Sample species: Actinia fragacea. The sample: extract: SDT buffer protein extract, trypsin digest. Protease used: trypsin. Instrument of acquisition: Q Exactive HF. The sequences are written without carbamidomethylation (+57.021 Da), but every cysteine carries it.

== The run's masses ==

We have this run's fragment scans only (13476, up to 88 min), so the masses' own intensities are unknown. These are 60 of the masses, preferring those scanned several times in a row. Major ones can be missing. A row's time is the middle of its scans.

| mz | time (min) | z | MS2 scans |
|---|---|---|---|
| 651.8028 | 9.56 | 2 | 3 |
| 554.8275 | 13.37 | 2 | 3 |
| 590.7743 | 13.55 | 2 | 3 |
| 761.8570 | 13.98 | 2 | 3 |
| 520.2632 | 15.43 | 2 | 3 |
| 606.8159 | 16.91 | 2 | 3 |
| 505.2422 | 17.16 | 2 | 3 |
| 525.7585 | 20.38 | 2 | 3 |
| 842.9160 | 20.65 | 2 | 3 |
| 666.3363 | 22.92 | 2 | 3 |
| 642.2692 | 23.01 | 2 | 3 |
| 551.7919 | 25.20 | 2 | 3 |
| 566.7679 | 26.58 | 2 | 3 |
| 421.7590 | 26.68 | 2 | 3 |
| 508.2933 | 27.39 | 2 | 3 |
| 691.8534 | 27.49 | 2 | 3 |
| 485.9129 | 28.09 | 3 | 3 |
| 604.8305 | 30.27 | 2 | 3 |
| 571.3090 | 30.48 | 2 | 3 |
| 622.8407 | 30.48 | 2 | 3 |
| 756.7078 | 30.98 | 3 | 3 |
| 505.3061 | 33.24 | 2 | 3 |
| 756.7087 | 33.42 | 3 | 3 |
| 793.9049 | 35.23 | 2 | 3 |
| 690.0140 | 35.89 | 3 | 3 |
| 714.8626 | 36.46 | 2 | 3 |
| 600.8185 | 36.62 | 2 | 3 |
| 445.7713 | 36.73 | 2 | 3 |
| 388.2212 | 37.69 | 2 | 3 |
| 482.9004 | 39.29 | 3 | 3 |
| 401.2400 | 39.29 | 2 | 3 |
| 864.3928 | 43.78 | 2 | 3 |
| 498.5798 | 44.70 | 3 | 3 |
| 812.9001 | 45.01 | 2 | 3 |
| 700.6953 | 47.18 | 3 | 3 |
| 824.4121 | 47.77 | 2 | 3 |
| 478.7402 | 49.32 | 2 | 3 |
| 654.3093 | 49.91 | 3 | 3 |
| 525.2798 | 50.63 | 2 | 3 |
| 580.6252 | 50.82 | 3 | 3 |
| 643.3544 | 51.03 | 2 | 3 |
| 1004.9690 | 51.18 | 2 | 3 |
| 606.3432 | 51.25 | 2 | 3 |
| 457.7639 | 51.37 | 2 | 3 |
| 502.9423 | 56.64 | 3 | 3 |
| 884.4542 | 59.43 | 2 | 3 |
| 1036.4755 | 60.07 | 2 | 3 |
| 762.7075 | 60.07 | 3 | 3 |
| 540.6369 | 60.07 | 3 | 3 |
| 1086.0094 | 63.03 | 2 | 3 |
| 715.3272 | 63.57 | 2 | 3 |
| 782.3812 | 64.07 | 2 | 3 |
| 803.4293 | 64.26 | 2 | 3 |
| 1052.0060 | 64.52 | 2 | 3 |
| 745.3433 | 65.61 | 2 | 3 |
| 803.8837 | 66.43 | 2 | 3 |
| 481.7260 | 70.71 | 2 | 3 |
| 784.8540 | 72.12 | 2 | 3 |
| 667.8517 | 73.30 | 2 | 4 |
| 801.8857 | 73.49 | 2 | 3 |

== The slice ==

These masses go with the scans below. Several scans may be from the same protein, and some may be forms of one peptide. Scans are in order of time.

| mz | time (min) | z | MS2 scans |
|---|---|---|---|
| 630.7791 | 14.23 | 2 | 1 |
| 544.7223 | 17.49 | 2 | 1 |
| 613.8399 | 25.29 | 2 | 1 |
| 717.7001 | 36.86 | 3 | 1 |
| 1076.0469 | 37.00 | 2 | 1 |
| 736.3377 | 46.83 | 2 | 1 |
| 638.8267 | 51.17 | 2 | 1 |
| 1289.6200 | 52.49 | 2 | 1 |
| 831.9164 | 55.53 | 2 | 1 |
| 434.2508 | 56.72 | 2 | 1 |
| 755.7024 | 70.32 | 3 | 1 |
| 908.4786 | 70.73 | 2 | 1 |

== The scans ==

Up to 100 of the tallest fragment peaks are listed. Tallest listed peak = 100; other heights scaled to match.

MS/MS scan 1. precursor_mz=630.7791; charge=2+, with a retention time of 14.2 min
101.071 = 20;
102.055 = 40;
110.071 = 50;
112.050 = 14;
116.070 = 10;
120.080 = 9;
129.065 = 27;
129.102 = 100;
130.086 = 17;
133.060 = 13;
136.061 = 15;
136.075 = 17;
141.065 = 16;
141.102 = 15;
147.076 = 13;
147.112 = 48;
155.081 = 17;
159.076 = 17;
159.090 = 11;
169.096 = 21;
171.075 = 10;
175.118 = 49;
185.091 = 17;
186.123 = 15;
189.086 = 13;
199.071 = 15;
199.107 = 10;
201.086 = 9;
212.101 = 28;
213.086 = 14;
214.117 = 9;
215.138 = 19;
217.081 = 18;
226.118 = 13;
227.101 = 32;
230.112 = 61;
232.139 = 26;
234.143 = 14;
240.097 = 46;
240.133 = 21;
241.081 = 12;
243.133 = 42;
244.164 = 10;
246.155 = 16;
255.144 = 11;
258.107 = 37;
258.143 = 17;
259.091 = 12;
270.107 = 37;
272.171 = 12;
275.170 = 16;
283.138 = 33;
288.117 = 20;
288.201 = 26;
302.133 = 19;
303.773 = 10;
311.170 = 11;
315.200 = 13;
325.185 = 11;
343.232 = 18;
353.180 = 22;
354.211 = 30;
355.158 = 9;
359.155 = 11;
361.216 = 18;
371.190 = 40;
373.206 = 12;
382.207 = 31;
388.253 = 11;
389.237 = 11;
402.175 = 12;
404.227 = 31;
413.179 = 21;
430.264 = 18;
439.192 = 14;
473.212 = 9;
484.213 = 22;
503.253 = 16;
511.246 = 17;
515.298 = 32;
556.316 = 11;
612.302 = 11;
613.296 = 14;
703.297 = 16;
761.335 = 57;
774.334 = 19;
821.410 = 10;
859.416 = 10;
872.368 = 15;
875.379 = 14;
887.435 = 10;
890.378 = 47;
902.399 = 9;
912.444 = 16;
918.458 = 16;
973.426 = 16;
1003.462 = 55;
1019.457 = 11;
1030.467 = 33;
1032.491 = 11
ID: unknown

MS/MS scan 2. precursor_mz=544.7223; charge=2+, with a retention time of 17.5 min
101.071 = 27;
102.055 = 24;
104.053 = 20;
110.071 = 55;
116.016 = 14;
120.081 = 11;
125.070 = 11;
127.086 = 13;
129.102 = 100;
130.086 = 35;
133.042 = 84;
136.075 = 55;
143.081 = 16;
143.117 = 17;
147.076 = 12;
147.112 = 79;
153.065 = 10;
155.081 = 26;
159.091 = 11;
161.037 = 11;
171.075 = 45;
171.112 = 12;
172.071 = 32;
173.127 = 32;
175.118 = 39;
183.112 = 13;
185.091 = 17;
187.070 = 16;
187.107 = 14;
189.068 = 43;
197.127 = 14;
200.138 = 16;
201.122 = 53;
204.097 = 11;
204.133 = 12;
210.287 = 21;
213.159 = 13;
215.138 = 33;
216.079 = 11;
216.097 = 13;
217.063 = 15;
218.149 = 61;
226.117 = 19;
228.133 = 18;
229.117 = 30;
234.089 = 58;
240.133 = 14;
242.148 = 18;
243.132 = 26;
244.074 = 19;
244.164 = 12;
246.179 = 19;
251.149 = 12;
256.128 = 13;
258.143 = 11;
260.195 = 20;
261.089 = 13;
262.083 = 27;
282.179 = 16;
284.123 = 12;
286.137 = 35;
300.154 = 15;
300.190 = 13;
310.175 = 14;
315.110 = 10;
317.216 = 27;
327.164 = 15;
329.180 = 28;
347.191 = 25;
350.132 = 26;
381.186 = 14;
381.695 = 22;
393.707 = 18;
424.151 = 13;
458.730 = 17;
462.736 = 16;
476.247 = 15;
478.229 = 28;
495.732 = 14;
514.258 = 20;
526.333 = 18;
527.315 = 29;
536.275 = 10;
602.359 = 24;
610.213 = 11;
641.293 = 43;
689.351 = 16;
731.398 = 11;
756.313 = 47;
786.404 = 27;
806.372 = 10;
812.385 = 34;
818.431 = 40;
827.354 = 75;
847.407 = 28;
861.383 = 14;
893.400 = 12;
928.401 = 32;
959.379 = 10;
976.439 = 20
ID: CTADYMEAK (prob. 99%)
Ion assignments:
129.102 → y1-H2O
133.042 → a1
147.112 → y1
827.354 → y7
218.149 → y2
234.089 → a2
136.075 → imm(Y)
201.122 → y2-NH3
756.313 → y6
641.293 → y5
130.086 → y1-NH3
928.401 → y8
329.180 → y3-H2O
478.229 → y4
262.083 → b2
350.132 → internal-ADY
347.191 → y3
102.055 → imm(E)
104.053 → imm(M)
244.074 → b2-H2O
200.138 → y2-H2O
424.151 → internal-YME
315.110 → b3-H2O

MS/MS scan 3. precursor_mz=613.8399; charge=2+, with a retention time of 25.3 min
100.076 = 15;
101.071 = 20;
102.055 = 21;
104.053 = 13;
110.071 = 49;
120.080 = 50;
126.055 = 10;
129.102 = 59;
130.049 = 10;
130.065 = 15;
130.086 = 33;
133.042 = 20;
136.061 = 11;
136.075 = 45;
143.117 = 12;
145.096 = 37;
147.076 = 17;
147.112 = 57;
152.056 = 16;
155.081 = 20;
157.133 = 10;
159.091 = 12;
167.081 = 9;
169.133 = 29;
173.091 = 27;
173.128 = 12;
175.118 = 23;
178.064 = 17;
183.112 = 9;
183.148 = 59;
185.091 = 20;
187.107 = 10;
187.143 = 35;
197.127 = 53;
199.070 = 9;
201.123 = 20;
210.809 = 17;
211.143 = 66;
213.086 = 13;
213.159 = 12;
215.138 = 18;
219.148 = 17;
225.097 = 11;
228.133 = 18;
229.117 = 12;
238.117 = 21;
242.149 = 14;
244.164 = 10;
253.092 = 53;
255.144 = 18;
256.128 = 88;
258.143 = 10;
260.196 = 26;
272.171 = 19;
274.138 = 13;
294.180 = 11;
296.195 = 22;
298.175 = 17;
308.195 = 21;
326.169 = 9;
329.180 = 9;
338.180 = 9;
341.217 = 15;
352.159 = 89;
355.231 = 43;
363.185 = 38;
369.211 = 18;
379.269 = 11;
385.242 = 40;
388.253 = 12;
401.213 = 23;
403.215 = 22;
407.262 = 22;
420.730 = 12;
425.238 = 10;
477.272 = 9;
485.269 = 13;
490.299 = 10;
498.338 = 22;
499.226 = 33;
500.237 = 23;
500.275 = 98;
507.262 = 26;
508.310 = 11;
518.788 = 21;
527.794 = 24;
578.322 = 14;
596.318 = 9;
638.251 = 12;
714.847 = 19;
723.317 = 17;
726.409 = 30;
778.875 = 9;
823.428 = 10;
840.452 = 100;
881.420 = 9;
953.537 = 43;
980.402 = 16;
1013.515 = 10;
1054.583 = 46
ID: ATTLNLLHSEK (prob. 99%)
Ion assignments:
840.452 → y7
256.128 → b3-H2O
129.102 → y1-H2O
147.112 → y1
110.071 → imm(H)
1054.583 → y9
953.537 → y8
363.185 → y3
145.096 → a2
130.086 → y1-NH3
726.409 → y6
173.091 → b2
527.794 → y9^2+
102.055 → imm(E)
518.788 → y9-H2O^2+
155.081 → b2-H2O
369.211 → b4-H2O
341.217 → internal-LNL
578.322 → y10^2+
274.138 → b3
420.730 → y7^2+
823.428 → y7-NH3
258.143 → y2-H2O
477.272 → y8^2+
338.180 → internal-LHS
329.180 → internal-TLN

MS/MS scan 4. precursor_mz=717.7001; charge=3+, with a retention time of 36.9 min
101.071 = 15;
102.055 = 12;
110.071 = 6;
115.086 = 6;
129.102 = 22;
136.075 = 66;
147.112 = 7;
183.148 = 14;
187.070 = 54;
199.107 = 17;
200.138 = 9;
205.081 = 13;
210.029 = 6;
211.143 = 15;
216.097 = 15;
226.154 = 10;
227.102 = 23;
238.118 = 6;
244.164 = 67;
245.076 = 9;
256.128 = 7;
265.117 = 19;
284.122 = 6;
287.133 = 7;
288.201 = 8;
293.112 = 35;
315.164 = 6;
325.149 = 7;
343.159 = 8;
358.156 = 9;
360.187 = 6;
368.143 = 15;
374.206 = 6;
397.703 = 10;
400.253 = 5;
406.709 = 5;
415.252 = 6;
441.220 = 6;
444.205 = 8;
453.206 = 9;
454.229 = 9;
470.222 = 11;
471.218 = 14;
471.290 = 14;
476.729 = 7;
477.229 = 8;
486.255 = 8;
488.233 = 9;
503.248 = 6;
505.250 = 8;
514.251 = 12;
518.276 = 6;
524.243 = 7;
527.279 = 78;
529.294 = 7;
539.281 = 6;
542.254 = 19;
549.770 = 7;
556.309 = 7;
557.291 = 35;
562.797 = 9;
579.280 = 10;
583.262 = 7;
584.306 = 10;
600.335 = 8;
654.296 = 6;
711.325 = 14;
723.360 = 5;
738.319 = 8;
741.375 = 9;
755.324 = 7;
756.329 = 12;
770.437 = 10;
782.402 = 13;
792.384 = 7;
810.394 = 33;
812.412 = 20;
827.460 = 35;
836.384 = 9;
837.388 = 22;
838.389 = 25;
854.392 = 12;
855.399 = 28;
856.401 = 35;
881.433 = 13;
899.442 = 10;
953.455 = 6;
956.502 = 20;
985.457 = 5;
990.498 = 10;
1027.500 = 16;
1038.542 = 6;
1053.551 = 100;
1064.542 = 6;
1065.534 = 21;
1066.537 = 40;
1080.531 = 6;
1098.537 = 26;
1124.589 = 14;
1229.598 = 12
ID: unassigned

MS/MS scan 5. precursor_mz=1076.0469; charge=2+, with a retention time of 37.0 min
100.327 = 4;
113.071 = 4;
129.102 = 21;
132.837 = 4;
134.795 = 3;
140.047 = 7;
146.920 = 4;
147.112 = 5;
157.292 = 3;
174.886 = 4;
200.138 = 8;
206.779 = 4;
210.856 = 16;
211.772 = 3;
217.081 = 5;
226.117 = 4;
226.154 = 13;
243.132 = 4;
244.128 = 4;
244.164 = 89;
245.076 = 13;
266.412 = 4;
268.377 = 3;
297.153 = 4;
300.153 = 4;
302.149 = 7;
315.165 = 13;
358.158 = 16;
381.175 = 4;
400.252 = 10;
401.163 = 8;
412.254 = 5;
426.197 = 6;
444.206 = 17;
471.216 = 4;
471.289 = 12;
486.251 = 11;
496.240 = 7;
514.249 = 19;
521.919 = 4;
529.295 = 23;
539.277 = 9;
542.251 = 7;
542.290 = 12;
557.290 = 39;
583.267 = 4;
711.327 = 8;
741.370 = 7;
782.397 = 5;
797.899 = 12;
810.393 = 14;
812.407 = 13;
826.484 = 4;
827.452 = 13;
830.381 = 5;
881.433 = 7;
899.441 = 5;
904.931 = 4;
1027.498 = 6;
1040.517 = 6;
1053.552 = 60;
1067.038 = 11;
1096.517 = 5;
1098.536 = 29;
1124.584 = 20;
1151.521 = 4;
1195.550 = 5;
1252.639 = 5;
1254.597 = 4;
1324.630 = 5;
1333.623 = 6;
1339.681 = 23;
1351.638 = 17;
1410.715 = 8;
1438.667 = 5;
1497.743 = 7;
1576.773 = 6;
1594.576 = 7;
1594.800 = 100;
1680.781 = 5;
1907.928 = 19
ID: not identified

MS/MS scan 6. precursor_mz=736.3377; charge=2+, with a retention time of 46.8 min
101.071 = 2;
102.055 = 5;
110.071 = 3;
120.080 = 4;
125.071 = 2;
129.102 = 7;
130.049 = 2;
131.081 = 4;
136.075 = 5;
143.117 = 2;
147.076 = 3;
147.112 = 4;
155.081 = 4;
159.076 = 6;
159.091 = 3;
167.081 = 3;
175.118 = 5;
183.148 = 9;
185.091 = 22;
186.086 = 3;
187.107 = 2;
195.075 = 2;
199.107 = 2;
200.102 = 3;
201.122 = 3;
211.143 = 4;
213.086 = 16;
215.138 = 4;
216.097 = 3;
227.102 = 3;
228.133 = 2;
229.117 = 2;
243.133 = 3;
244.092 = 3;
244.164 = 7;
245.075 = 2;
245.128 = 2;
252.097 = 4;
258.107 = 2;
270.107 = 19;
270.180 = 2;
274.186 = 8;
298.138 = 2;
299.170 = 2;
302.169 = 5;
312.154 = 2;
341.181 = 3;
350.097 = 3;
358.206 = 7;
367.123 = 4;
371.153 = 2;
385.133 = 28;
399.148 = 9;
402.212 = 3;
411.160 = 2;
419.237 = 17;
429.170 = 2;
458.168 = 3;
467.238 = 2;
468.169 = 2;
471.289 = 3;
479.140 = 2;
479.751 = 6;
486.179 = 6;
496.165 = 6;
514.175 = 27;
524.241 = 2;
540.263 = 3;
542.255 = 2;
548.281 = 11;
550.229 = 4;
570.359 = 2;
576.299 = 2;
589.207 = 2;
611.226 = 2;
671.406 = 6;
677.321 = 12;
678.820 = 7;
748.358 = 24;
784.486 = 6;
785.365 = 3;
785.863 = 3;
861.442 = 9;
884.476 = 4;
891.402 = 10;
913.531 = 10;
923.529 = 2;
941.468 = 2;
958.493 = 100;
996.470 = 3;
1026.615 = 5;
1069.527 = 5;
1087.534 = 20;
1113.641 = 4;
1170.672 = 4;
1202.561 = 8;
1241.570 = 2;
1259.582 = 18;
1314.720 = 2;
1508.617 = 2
ID: DPGDEPIAEEPFR (prob. 99%)
Ion assignments:
958.493 → y8
385.133 → b4
514.175 → b5
748.358 → y6
185.091 → a2
1087.534 → y9
270.107 → b3
1259.582 → y11
419.237 → y3
213.086 → b2
677.321 → y5
548.281 → y4
183.148 → internal-PI-CO
861.442 → y7
399.148 → internal-PGDE
1202.561 → y10
678.820 → y12^2+
479.751 → y8^2+
496.165 → b5-H2O
486.179 → a5
175.118 → y1
1069.527 → y9-H2O
102.055 → imm(E)
252.097 → b3-H2O
155.081 → internal-PG
211.143 → internal-PI
367.123 → b4-H2O
120.080 → imm(F)
540.263 → internal-PIAEE
402.212 → y3-NH3
227.102 → internal-EP
245.075 → internal-DE
611.226 → b6
199.107 → internal-EP-CO
941.468 → y8-NH3
1241.570 → y11-H2O
195.075 → b2-H2O
245.128 → internal-PF

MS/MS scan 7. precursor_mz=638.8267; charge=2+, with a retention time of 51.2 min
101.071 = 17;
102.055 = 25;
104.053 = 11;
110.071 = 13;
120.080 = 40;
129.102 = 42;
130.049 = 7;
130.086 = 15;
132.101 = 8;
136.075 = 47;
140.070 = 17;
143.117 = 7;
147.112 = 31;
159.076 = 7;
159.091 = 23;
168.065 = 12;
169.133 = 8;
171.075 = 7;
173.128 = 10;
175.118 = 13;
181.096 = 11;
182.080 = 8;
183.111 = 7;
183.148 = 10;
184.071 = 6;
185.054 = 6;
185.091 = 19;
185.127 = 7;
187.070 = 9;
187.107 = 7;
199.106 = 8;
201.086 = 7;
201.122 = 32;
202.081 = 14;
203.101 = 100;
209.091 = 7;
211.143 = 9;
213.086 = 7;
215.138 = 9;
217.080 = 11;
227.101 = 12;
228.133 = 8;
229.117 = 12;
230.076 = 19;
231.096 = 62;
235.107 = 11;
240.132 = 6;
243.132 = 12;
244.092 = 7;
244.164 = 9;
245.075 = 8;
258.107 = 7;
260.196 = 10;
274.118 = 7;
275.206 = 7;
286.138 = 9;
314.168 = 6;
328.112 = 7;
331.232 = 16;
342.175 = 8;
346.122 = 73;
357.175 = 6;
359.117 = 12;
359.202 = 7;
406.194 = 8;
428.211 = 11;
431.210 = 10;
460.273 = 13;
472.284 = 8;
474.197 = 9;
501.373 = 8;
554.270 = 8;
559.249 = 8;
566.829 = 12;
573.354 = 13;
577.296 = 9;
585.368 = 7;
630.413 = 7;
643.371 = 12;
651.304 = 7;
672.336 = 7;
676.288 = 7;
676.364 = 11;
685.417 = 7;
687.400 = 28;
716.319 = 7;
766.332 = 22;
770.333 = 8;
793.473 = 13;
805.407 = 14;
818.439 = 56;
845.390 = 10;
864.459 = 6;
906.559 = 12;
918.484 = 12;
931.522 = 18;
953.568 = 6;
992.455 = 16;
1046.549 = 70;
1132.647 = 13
ID: TEDIMNLEAIK (prob. 99%)
Ion assignments:
203.101 → a2
346.122 → b3
1046.549 → y9
231.096 → b2
818.439 → y7
129.102 → y1-H2O
147.112 → y1
687.400 → y6
102.055 → imm(E)
931.522 → y8
331.232 → y3
130.086 → y1-NH3
573.354 → y5
460.273 → y4
428.211 → internal-NLEA
104.053 → imm(M)
260.196 → y2
474.197 → internal-DIMN
328.112 → b3-H2O
213.086 → b2-H2O
357.175 → internal-NLE
314.168 → internal-LEA

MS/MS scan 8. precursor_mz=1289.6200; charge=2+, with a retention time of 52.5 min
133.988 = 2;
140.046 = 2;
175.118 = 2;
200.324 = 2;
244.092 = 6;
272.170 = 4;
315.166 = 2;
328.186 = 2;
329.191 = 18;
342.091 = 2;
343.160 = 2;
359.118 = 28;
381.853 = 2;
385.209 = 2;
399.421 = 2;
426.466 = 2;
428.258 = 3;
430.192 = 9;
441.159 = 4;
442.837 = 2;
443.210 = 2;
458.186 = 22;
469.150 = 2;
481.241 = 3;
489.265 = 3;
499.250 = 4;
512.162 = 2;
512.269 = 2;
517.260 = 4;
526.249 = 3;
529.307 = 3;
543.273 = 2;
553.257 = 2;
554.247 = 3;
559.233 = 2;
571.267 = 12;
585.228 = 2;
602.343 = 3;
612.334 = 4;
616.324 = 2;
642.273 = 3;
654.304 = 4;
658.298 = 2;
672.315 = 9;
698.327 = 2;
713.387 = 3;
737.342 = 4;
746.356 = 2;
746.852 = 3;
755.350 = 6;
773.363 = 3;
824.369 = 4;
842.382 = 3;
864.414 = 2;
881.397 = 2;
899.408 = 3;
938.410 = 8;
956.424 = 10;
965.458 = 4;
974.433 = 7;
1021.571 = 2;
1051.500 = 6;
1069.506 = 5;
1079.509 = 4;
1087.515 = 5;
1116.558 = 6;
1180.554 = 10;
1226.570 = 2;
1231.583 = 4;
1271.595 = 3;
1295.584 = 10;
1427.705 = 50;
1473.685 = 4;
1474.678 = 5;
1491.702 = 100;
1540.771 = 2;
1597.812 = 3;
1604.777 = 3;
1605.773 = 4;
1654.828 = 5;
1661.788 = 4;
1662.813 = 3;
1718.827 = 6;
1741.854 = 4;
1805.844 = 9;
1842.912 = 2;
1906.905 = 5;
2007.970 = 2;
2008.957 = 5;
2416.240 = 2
ID: unidentified

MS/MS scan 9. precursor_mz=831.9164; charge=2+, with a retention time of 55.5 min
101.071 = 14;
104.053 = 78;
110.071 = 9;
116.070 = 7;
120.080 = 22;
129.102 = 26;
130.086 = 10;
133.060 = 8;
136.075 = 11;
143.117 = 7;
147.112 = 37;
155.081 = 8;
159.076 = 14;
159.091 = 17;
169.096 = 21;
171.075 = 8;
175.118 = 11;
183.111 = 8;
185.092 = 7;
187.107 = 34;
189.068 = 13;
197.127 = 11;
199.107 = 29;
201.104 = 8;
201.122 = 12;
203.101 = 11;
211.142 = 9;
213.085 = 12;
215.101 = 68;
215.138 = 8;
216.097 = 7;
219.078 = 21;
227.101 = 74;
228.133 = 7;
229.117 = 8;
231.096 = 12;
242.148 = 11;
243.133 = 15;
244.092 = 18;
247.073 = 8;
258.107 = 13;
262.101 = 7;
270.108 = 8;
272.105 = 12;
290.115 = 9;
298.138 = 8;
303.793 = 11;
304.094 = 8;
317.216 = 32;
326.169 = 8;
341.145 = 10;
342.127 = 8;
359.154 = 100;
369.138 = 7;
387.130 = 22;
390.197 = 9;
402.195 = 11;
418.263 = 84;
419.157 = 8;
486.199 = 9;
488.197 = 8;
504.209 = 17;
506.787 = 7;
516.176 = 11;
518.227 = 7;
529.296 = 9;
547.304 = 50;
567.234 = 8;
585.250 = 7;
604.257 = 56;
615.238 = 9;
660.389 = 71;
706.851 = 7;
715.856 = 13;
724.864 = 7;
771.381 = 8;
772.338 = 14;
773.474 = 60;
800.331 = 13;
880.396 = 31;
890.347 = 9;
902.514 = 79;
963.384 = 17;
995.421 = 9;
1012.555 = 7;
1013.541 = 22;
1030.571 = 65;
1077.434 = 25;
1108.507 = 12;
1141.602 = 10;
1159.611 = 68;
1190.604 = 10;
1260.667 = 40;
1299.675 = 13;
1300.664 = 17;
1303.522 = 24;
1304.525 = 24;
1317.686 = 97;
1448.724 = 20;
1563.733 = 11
ID: VDMGTEQEILETGIK (prob. 99%)
Ion assignments:
359.154 → internal-TEQ
1317.686 → y12
418.263 → y4
902.514 → y8
104.053 → imm(M)
660.389 → y6
215.101 → b2
1159.611 → y10
1030.571 → y9
773.474 → y7
547.304 → y5
1260.667 → y11
147.112 → y1
187.107 → a2
317.216 → y3
129.102 → y1-H2O
1013.541 → y9-NH3
219.078 → internal-DM-CO
1448.724 → y13
1300.664 → y12-NH3
504.209 → b5
243.133 → internal-EI
101.071 → imm(Q)
159.076 → internal-GT
715.856 → y13-H2O^2+
189.068 → internal-MG
258.107 → internal-EQ
1299.675 → y12-H2O
213.085 → internal-TE-H2O
231.096 → internal-TE
272.105 → internal-MGT-H2O
203.101 → internal-TE-CO
1563.733 → y14
1141.602 → y10-H2O
341.145 → internal-TEQ-H2O
130.086 → y1-NH3
486.199 → b5-H2O
890.347 → b8
615.238 → b6-H2O
529.296 → y5-H2O
290.115 → internal-MGT
488.197 → internal-TEQE
215.138 → internal-EI-CO
419.157 → internal-MGTE
304.094 → internal-DMG
247.073 → internal-DM
1012.555 → y9-H2O
506.787 → y9-H2O^2+
724.864 → y13^2+

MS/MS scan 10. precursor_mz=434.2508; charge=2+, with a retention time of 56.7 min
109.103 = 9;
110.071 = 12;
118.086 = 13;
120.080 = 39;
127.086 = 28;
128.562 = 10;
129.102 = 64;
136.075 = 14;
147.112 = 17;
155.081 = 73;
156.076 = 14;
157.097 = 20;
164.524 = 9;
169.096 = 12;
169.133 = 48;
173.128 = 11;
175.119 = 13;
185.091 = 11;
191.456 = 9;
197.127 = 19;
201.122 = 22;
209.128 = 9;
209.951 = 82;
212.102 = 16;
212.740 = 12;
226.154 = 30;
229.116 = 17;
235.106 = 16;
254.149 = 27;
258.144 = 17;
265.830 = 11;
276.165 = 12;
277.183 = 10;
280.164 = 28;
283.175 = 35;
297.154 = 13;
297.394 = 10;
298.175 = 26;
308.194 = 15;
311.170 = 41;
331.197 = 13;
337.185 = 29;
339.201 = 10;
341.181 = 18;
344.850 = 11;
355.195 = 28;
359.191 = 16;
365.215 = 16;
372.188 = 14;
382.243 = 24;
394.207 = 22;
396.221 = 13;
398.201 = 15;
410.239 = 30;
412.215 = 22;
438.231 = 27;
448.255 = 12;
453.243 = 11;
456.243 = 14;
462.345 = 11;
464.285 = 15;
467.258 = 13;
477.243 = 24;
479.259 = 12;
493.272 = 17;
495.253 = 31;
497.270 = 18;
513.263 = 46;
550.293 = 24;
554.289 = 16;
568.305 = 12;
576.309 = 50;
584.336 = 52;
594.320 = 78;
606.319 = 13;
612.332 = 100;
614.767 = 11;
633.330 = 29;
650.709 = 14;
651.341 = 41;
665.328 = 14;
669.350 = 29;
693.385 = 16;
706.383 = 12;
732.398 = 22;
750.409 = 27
ID: unidentified

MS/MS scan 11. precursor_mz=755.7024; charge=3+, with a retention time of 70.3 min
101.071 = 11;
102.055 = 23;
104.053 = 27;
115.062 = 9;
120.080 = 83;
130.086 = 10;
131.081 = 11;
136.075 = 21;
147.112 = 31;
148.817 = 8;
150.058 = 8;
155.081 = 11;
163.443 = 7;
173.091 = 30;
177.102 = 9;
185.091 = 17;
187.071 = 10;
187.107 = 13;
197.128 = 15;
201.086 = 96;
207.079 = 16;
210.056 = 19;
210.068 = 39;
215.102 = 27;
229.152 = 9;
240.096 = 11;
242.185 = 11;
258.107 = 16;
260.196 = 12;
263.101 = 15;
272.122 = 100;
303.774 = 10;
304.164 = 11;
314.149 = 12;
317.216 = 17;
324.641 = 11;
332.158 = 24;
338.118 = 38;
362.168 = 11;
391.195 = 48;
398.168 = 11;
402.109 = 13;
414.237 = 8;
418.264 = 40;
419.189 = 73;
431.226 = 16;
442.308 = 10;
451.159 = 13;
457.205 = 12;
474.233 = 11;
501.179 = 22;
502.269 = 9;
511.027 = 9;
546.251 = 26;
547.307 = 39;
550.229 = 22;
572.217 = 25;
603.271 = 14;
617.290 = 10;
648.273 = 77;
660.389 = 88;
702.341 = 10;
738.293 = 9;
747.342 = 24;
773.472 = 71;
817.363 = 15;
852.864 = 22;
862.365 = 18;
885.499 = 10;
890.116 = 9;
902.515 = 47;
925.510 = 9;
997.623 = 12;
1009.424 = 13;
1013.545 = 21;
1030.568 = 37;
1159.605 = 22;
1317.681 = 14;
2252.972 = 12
Relative to scan 9, the neutral mass is about 602.27 Da heavier. Recurring here: scan 9's y4, y5, y6, y7, y8, y9, y10 and y12. Moved by the same mass: that scan's b2 to 817.363 (b8 here).
ID: AEAPSFVDMGTEQEILETGIK (prob. 99%)
Ion assignments:
272.122 → b3
201.086 → b2
660.389 → y6
120.080 → imm(F)
773.472 → y7
902.515 → y8
418.264 → y4
547.307 → y5
1030.568 → y9
147.112 → y1
173.091 → a2
104.053 → imm(M)
215.102 → internal-VD
546.251 → internal-PSFVD
332.158 → internal-PSF
102.055 → imm(E)
1159.605 → y10
1013.545 → y9-NH3
185.091 → internal-PS
317.216 → y3
258.107 → internal-EQ
431.226 → internal-PSFV
817.363 → b8
603.271 → b6
1317.681 → y12
187.107 → internal-VD-CO
314.149 → internal-PSF-H2O
260.196 → y2
362.168 → internal-FVD
242.185 → y2-H2O
240.096 → internal-EQ-H2O
101.071 → imm(Q)
702.341 → b7
130.086 → y1-NH3

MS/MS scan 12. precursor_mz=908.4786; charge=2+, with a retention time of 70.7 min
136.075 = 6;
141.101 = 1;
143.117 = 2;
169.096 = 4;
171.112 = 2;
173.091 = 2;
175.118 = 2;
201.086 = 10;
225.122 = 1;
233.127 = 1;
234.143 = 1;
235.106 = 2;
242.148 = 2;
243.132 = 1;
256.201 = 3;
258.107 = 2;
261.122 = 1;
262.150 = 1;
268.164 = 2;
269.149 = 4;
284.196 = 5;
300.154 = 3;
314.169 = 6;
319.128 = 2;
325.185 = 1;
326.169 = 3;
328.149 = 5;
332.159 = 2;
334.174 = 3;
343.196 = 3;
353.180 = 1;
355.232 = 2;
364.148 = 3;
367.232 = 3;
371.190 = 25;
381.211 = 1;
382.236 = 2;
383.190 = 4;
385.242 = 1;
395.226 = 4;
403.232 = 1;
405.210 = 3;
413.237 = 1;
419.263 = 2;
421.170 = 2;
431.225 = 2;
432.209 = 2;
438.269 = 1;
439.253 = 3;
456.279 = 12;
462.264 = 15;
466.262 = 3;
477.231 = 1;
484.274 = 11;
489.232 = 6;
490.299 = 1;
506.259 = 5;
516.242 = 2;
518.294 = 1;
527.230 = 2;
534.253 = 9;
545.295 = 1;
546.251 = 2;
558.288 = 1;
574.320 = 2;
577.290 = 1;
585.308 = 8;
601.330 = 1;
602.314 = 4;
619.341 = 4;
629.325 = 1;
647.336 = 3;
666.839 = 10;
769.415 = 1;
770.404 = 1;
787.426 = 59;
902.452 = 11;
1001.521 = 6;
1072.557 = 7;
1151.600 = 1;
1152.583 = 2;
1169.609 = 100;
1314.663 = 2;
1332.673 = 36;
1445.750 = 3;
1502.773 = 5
ID: AELGIYPAVDPLDSISR (prob. 99%)
Ion assignments:
1169.609 → y11
787.426 → y7
1332.673 → y12
371.190 → b4
462.264 → y4
456.279 → a5
902.452 → y8
484.274 → b5
666.839 → y12^2+
201.086 → b2
585.308 → y11^2+
1072.557 → y10
1001.521 → y9
136.075 → imm(Y)
314.169 → b3
284.196 → internal-LGI
1502.773 → y14
383.190 → internal-PAVD
619.341 → a6
169.096 → internal-PA
334.174 → internal-GIY
647.336 → b6
343.196 → a4
1445.750 → y13
466.262 → b5-H2O
326.169 → internal-DPL
300.154 → internal-ELG
173.091 → a2
1314.663 → y12-H2O
143.117 → internal-LG-CO
332.159 → internal-YPA
171.112 → internal-LG
268.164 → internal-PAV
1152.583 → y11-NH3
431.225 → internal-GIYP
175.118 → y1
1151.600 → y11-H2O
413.237 → internal-ELGI
353.180 → b4-H2O
262.150 → y2
629.325 → b6-H2O
233.127 → internal-YP-CO
141.101 → internal-PA-CO
577.290 → y5
261.122 → internal-YP
770.404 → y7-NH3
243.132 → internal-EL
225.122 → internal-EL-H2O
769.415 → y7-H2O

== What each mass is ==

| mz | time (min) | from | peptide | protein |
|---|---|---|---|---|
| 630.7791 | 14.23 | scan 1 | unassigned | - |
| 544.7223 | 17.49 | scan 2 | CTADYMEAK | ZP domain-containing protein-like (A0A6P8IIX3) |
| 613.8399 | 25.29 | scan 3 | ATTLNLLHSEK | Eukaryotic translation initiation factor 3 subunit J (A0A6P8IIF1) |
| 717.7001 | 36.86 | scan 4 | unassigned | - |
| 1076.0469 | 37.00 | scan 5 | unassigned | - |
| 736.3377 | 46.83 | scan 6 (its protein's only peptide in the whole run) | DPGDEPIAEEPFR | Mitogen-activated protein kinase (A0A6P8H7T1) (rests on one peptide) |
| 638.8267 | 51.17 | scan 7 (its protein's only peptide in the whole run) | TEDIMNLEAIK | Centrosomal protein of 135 kDa-like isoform X1 (A0A6P8I9B5) (rests on one peptide) |
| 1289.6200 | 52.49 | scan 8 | unassigned | - |
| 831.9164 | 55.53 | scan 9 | VDMGTEQEILETGIK | ATP synthase subunit beta (A0A6P8IV21) |
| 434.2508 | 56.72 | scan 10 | unassigned | - |
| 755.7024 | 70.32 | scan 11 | AEAPSFVDMGTEQEILETGIK | ATP synthase subunit beta (A0A6P8IV21) |
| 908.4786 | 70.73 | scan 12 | AELGIYPAVDPLDSISR | ATP synthase subunit beta (A0A6P8IV21) |

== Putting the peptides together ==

- Scans 9, 11 and 12: 3 peptides of ATP synthase subunit beta (LOC116305101, A0A6P8IV21, Actinia tenebrosa). These scans cover residues 196-216 and 418-434 of its 556 residues.